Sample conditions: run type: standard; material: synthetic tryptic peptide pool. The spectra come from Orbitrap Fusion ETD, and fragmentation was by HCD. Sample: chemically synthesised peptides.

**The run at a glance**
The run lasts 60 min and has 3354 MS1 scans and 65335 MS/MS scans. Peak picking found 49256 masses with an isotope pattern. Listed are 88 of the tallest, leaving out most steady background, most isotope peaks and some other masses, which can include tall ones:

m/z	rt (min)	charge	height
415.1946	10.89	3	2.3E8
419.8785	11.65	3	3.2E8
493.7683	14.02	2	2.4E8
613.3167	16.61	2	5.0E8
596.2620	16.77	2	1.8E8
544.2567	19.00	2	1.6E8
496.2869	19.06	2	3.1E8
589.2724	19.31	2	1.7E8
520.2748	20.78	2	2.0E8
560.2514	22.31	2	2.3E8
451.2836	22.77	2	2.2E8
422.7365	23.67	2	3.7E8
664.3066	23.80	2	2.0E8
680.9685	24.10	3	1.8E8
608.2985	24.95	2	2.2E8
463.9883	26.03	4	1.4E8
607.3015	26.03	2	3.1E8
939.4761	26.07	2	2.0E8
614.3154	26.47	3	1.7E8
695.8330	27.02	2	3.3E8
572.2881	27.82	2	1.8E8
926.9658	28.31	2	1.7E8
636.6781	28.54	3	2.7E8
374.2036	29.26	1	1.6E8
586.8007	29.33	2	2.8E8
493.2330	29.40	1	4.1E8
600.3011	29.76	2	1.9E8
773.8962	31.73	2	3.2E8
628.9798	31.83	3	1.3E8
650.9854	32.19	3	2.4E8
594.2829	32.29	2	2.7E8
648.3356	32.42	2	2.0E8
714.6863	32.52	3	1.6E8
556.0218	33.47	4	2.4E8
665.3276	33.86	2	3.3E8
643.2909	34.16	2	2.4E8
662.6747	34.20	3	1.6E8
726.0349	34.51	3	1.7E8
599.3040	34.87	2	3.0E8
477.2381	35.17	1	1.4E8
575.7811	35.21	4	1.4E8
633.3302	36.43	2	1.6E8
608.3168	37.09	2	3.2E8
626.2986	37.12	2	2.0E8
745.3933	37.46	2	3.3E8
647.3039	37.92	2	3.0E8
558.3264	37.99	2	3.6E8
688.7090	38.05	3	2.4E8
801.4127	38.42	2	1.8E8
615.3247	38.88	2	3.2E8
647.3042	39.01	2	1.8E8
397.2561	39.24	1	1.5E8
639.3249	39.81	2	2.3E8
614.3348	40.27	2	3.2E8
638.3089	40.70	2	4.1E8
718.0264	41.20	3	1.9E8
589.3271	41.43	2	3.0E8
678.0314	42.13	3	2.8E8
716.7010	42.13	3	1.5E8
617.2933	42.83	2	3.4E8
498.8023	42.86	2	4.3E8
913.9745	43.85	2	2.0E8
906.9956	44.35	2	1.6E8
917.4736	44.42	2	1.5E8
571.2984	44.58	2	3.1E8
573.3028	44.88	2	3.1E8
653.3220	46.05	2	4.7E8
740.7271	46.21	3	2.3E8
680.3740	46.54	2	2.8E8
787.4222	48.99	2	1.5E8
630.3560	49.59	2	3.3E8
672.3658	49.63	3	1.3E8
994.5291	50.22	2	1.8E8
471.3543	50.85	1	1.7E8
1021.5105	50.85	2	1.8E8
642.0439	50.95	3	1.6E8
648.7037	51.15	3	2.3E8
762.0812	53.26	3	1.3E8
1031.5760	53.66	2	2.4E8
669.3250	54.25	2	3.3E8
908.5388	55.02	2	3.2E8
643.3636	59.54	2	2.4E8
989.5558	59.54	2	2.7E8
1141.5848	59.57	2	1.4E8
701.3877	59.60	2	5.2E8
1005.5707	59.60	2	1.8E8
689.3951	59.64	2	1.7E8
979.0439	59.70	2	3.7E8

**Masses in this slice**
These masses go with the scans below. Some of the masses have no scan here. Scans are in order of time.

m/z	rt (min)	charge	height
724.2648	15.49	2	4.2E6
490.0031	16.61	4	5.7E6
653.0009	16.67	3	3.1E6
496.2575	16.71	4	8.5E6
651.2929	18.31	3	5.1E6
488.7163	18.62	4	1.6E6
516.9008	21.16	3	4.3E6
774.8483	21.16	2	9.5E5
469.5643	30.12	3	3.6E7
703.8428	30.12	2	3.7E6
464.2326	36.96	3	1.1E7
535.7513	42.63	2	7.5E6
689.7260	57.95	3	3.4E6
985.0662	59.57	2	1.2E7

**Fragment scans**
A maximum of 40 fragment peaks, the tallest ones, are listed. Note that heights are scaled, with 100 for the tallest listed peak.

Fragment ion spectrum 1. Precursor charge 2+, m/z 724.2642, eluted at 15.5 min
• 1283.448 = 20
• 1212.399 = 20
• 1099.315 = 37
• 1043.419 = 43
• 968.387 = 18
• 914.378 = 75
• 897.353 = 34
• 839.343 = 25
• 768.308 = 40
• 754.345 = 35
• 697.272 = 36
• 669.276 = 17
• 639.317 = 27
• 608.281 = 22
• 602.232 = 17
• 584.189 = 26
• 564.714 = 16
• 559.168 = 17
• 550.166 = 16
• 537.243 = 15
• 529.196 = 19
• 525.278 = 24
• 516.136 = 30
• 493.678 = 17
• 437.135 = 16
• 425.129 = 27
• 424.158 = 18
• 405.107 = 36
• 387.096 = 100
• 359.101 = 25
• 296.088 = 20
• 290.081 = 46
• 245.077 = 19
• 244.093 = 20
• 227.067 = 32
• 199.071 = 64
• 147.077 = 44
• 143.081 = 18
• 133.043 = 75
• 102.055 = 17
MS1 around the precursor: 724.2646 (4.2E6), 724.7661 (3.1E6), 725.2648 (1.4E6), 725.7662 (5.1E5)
Labelled peaks:
  102.055 a1
  133.043 imm(C(cam))
  143.081 internal AA
  147.077 y2
  227.067 b2-18
  245.077 b2
  290.081 internal C[Carbamidomethyl]E
  387.096 b3-18
  405.107 b3
  424.158 internal DNGH
  516.136 b4-18
  525.278 y6
  550.166 b9-18^2
  559.168 b9^2
  602.232 y11^2
  639.317 y7
  754.345 y8
  897.353 y9-17
  914.378 y9
  1043.419 y10
  1099.315 b9-18
  1212.399 b10-18
  1283.448 b11-18
Peptide call: EDC[Carbamidomethyl]EC[Carbamidomethyl]DNGHLAAG
Estimated confidence: 0.99

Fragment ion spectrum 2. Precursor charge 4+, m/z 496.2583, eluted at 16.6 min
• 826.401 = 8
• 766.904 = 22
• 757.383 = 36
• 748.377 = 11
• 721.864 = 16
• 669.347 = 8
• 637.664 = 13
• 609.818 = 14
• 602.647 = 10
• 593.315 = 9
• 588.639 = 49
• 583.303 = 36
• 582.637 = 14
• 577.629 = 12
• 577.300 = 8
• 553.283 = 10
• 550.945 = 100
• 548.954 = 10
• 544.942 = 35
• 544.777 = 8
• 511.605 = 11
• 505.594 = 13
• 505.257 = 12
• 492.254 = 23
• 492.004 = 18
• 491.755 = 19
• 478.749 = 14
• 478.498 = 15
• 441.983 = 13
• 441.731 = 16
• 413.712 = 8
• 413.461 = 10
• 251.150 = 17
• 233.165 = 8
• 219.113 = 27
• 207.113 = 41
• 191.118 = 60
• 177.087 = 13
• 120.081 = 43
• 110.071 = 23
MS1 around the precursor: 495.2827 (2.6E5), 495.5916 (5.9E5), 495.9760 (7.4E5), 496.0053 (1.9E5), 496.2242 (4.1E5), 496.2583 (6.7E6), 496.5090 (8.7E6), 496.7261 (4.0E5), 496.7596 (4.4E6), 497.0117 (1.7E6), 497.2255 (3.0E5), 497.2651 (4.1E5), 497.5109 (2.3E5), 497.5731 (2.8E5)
Labelled peaks:
  110.071 imm(H)
  120.081 imm(F)
  177.087 y2
  191.118 a2
  219.113 b2
  251.150 internal IH
  413.461 y14^4
  413.712 y14^4 M+1
  441.731 y15^4
  441.983 y15^4 M+1
  478.498 y16^4
  478.749 y16^4 M+1
  491.755 parent-18^4
  492.004 parent-17^4
  492.254 parent-17^4 M+1
  505.257 y13^3
  505.594 y13^3 M+1
  550.945 y14^3
  553.283 y9^2
  588.639 y15^3
  602.647 b15^3
  609.818 y10^2
  637.664 y16^3
  669.347 y11-18^2
  721.864 y12^2
  748.377 y13-18^2
  757.383 y13^2
Peptide call: AFIHASHLQEHQRIHTG
Estimated confidence: 0.99

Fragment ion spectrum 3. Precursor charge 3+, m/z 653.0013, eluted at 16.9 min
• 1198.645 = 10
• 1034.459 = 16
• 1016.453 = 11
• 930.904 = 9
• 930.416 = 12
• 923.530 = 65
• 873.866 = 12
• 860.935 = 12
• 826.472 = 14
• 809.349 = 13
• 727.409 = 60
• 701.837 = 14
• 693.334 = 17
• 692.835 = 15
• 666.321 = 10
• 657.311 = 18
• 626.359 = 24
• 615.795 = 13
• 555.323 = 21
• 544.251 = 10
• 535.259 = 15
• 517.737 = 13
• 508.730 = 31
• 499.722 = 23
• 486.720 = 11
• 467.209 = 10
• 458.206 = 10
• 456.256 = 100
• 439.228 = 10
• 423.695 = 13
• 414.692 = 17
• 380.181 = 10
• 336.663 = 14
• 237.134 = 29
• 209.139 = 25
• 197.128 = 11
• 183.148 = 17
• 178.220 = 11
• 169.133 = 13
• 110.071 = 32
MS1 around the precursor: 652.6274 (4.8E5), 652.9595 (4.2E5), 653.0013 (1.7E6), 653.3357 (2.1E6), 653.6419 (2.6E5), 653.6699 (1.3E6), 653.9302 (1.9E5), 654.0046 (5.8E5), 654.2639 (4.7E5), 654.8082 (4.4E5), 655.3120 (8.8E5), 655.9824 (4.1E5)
Labelled peaks:
  110.071 imm(H)
  169.133 internal PV-28
  197.128 internal PV
  209.139 a2
  237.134 b2
  336.663 b6^2
  380.181 b7^2
  414.692 b8-18^2
  423.695 b8^2
  439.228 y4-17
  456.256 y4
  458.206 b9-18^2
  467.209 b9^2
  508.730 b10-18^2
  517.737 b10^2
  535.259 b5
  555.323 y5
  615.795 b12^2
  626.359 y6
  657.311 b13-18^2
  666.321 b13^2
  692.835 b14-18^2
  693.334 b14-18^2 M+1
  701.837 b14^2
  727.409 y7
  826.472 y8
  860.935 y17^2
  923.530 y9
  1016.453 b10-18
  1034.459 b10
  1198.645 y12
Peptide call: HVSPNHSSSTPVTAVPPSR
Estimated confidence: 0.99

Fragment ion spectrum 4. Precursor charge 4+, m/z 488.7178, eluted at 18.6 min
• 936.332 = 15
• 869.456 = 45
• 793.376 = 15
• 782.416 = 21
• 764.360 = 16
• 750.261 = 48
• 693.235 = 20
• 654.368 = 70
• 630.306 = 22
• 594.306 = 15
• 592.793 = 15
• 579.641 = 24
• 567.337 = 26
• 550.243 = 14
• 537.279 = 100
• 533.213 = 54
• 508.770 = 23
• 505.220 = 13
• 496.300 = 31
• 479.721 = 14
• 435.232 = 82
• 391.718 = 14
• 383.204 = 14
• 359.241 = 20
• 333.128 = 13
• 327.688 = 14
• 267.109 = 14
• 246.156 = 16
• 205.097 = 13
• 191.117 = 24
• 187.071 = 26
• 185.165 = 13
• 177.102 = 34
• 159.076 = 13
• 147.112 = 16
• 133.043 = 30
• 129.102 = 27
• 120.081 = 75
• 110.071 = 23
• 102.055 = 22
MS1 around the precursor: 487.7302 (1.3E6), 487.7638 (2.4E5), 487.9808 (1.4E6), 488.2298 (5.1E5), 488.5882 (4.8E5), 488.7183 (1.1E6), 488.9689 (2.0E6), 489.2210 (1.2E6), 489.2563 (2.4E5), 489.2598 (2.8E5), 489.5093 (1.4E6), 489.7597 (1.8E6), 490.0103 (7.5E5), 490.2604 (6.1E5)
Labelled peaks:
  102.055 imm(E)
  110.071 imm(H)
  120.081 imm(F)
  133.043 imm(C(cam))
  159.076 b2^2
  177.102 internal GF-28
  187.071 internal GE
  205.097 internal GF
  246.156 y2
  267.109 b4^2
  327.688 y6^2
  359.241 y3
  383.204 y7-17^2
  391.718 y7^2
  435.232 y8^2
  496.300 y4
  505.220 a4
  508.770 y9^2
  533.213 b4
  537.279 y10^2
  567.337 y5
  592.793 y11-18^2
  630.306 y12^2
  654.368 y6
  693.235 b5
  750.261 b6
  782.416 y7
  869.456 y8
  936.332 b8
Peptide call: RC[Carbamidomethyl]SEC[Carbamidomethyl]GEGFSQSAHLAR
Estimated confidence: 0.99

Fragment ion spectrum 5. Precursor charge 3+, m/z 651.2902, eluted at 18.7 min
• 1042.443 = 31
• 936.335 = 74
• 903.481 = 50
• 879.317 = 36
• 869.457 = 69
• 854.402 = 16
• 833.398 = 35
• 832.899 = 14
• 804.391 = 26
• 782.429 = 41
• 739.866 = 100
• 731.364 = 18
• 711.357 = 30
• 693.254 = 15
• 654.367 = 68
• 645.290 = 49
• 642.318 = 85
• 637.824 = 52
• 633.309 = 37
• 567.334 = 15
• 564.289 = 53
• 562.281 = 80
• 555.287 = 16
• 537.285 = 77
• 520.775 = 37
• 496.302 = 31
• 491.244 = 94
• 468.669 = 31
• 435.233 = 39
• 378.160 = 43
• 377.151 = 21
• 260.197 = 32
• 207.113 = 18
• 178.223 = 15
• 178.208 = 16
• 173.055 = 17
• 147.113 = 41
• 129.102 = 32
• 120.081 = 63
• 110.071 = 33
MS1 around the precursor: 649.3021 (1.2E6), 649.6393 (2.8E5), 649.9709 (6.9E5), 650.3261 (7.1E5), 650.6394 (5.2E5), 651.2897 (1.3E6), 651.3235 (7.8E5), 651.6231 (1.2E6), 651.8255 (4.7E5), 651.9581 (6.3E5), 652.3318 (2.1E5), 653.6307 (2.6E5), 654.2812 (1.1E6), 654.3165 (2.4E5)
The same neutral mass as scan 4, in a different charge state and at about the same time. The peaks in common include that scan's b8, y4, y5, y6, y7, y8, y8^2 and y10^2.
Labelled peaks:
  110.071 imm(H)
  120.081 imm(F)
  435.233 y8^2
  468.669 b8^2
  496.302 y4
  537.285 y10^2
  567.334 y5
  645.290 parent-18^3
  654.367 y6
  693.254 b5
  782.429 y7
  869.457 y8
  879.317 b7
  936.335 b8
Peptide call: RC[Carbamidomethyl]SEC[Carbamidomethyl]GEGFSQSAHLAR
Estimated confidence: 0.99

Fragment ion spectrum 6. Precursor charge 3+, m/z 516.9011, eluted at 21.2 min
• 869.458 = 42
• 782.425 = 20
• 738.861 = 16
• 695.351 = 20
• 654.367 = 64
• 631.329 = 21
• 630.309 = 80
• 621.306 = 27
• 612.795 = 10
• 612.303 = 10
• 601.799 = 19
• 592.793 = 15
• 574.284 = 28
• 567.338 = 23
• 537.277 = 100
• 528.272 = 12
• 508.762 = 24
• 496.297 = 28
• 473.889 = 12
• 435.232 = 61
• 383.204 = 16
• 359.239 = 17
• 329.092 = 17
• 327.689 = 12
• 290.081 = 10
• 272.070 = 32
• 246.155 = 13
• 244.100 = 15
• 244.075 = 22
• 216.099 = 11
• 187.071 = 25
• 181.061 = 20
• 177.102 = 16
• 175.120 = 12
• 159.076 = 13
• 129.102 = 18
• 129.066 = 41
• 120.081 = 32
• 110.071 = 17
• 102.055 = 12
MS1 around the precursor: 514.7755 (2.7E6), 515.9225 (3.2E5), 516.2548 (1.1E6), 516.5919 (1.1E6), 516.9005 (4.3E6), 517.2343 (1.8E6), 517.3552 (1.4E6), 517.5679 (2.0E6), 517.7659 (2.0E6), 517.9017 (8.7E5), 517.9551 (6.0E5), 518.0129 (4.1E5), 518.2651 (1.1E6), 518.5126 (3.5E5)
Against scan 4, the neutral mass is about 403.16 Da lighter. Recurring here: that scan's y6, y6^2, y7, y8, y8^2, y9^2, y10^2 and y12^2. Shifted by that mass: scan 4's b5 to 290.081 (b2 here).
Labelled peaks:
  102.055 a1
  110.071 imm(H)
  120.081 imm(F)
  159.076 internal SA
  175.120 y1
  187.071 internal GE
  216.099 internal SQ
  246.155 y2
  272.070 b2-18
  290.081 b2
  327.689 y6^2
  329.092 b3-18
  359.239 y3
  383.204 y7-17^2
  435.232 y8^2
  473.889 y13^3
  496.297 y4
  508.762 y9^2
  528.272 y10-18^2
  537.277 y10^2
  567.338 y5
  592.793 y11-18^2
  601.799 y11^2
  621.306 y12-18^2
  630.309 y12^2
  654.367 y6
  782.425 y7
  869.458 y8
Peptide call: EC[Carbamidomethyl]GEGFSQSAHLAR
Estimated confidence: 0.99

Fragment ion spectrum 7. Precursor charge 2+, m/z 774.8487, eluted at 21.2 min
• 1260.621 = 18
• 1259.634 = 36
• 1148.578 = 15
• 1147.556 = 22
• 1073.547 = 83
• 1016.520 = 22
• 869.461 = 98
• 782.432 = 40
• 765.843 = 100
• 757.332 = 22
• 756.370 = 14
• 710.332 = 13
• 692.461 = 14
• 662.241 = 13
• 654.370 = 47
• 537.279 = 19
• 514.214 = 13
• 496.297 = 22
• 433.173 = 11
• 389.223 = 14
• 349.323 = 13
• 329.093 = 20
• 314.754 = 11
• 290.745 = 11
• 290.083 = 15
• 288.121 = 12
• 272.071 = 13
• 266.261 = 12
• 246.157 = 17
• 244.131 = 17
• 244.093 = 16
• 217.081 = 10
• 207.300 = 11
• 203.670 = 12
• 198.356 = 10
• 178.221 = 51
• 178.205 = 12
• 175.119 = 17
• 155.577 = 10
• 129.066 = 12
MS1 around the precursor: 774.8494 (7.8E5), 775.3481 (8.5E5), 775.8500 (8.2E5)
The same neutral mass as scan 6, at another charge and at about the same time. Recurring here: that scan's b2, y1, y2, y4, y6, y7, y8 and y10^2.
Labelled peaks:
  175.119 y1
  244.093 internal GEG
  246.157 y2
  272.071 b2-18
  290.083 b2
  329.093 b3-18
  496.297 y4
  537.279 y10^2
  654.370 y6
  662.241 b6-18
  710.332 y13^2
  765.843 parent-18^2
  782.432 y7
  869.461 y8
  1016.520 y9
  1073.547 y10
  1259.634 y12
  1260.621 y12 M+1
Peptide call: EC[Carbamidomethyl]GEGFSQSAHLAR
Estimated confidence: 0.99

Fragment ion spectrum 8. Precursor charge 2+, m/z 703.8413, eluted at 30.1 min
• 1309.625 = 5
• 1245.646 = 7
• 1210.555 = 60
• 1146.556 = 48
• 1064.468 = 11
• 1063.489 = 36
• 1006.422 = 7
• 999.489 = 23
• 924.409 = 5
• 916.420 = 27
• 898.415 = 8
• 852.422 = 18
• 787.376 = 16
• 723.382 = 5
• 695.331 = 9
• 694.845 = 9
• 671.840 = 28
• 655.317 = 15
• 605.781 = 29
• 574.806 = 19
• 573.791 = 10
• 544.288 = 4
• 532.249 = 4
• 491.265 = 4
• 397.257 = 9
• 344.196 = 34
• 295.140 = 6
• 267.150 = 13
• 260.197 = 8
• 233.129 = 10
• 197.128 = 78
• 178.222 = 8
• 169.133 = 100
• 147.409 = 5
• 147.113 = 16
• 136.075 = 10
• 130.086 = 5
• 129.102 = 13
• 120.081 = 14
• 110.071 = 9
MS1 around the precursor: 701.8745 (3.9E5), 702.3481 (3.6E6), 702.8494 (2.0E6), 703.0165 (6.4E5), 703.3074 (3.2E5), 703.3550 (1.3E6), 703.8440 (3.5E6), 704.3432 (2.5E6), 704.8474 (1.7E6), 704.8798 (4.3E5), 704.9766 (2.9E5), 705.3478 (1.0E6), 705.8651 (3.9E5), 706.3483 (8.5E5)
Labelled peaks:
  110.071 imm(H)
  120.081 imm(F)
  129.102 y1-18
  130.086 y1-17
  147.113 y1
  169.133 a2
  197.128 b2
  260.197 y2
  267.150 internal FF-28
  295.140 internal FF
  344.196 b3
  397.257 y3
  491.265 b4
  532.249 y8^2
  544.288 y4
  573.791 y9-64^2
  605.781 y9^2
  655.317 y10^2
  671.840 parent-64^2
  695.331 parent-17^2
  723.382 y6-64
  787.376 y6
  852.422 y7-64
  898.415 y7-18
  916.420 y7
  999.489 y8-64
  1063.489 y8
  1146.556 y9-64
  1210.555 y9
  1309.625 y10
Peptide call: PVFFENEM[Oxidation]HLK
Estimated confidence: 0.99

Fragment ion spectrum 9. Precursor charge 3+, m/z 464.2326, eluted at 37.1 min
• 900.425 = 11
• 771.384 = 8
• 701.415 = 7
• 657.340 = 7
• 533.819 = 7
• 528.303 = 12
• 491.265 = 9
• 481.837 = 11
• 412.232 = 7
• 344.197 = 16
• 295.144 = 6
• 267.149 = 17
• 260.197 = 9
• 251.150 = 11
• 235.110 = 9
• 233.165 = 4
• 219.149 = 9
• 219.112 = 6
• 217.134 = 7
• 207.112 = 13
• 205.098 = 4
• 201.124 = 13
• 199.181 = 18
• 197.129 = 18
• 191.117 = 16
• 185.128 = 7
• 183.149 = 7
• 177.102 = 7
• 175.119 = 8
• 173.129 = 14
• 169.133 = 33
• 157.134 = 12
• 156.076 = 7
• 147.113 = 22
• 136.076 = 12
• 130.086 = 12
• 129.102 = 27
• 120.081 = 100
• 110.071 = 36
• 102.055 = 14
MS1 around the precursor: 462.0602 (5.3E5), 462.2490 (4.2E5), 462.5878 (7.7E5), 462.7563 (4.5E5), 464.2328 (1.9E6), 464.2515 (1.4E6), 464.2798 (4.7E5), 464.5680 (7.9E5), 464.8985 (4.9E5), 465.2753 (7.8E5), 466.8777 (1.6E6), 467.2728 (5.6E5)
Compared with scan 8, the neutral mass is about 15.99 Da lighter. Recurring here: scan 8's b2, b3, b4, y1 and y2. Moved by the same mass: that scan's y6 to 771.384, y7 to 900.425.
Labelled peaks:
  102.055 imm(E)
  110.071 imm(H)
  120.081 imm(F)
  129.102 y1-18
  130.086 y1-17
  147.113 y1
  169.133 a2
  197.129 b2
  251.150 internal HL
  260.197 y2
  267.149 internal FF-28
  295.144 internal FF
  344.197 b3
  491.265 b4
  657.340 y5
  771.384 y6
  900.425 y7
Peptide call: PVFFENEMHLK
Estimated confidence: 0.99

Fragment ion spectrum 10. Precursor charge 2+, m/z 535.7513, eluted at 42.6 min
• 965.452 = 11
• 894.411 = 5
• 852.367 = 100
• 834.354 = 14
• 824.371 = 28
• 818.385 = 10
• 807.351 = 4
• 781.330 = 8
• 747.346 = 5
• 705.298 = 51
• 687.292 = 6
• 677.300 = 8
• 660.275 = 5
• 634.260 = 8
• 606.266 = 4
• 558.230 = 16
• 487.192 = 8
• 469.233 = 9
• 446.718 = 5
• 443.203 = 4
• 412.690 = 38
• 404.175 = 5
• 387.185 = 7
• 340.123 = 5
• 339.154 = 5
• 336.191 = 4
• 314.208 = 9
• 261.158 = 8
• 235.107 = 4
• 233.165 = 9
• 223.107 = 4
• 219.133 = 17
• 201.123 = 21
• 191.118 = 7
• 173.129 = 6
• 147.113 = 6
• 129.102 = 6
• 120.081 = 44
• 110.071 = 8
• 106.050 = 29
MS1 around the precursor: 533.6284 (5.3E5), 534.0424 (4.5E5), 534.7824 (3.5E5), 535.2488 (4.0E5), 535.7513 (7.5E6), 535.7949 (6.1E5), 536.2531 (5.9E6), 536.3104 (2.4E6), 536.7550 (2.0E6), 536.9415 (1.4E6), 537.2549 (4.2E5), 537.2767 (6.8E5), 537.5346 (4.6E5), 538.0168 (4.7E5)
Labelled peaks:
  106.050 y1
  110.071 imm(H)
  120.081 imm(F)
  191.118 a2
  201.123 y2-18
  219.133 y2
  233.165 internal FL-28
  235.107 internal FS
  261.158 internal FL
  340.123 internal SHD
  443.203 b4
  487.192 internal FSHD
  558.230 b5
  677.300 a6
  687.292 b6-18
  705.298 b6
  747.346 y6-18
  824.371 a7
  834.354 b7-18
  852.367 b7
  965.452 b8
Peptide call: AFSHDFFLS
Estimated confidence: 0.90

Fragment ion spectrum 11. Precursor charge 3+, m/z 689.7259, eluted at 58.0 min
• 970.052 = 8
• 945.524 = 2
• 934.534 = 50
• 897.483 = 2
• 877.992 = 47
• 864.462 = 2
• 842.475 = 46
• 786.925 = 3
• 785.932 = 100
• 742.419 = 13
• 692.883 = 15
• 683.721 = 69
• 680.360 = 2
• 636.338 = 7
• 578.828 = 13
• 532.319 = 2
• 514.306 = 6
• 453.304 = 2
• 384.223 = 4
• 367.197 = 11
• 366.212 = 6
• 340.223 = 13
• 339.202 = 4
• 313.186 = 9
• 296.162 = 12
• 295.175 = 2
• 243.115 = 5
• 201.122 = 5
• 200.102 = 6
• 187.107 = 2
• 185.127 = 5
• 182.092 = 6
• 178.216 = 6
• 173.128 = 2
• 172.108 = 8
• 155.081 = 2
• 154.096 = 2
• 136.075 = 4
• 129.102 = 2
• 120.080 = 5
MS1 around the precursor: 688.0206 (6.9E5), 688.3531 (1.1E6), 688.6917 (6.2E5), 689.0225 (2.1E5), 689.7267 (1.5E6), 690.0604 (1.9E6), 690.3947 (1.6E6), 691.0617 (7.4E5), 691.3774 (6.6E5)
Labelled peaks:
  120.080 imm(F)
  172.108 a2
  173.128 internal IS-28
  182.092 b2-18
  185.127 internal AL
  187.107 internal SV
  200.102 b2
  201.122 internal IS
  295.175 b3-18
  296.162 b3-17
  313.186 b3
  366.212 b4-18
  367.197 b4-17
  384.223 b4
  514.306 y8^2
  532.319 y4
  578.828 y9^2
  636.338 y10^2
  683.721 parent-18^3
  692.883 y11^2
  742.419 y12^2
  785.932 y13^2
  842.475 y14^2
  877.992 y15^2
  934.534 y16^2
  970.052 y17^2
Peptide call: QALAISVLDELPRELFPR
Estimated confidence: 0.99

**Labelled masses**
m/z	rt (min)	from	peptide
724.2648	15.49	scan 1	EDC[Carbamidomethyl]EC[Carbamidomethyl]DNGHLAAG
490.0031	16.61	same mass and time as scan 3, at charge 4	HVSPNHSSSTPVTAVPPSR
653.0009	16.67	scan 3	HVSPNHSSSTPVTAVPPSR
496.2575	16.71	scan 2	AFIHASHLQEHQRIHTG
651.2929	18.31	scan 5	RC[Carbamidomethyl]SEC[Carbamidomethyl]GEGFSQSAHLAR
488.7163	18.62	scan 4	RC[Carbamidomethyl]SEC[Carbamidomethyl]GEGFSQSAHLAR
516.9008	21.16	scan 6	EC[Carbamidomethyl]GEGFSQSAHLAR
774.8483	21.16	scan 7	EC[Carbamidomethyl]GEGFSQSAHLAR
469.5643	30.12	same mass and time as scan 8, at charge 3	PVFFENEM[Oxidation]HLK
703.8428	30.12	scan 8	PVFFENEM[Oxidation]HLK
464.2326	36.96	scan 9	PVFFENEMHLK
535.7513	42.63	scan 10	AFSHDFFLS
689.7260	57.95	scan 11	QALAISVLDELPRELFPR
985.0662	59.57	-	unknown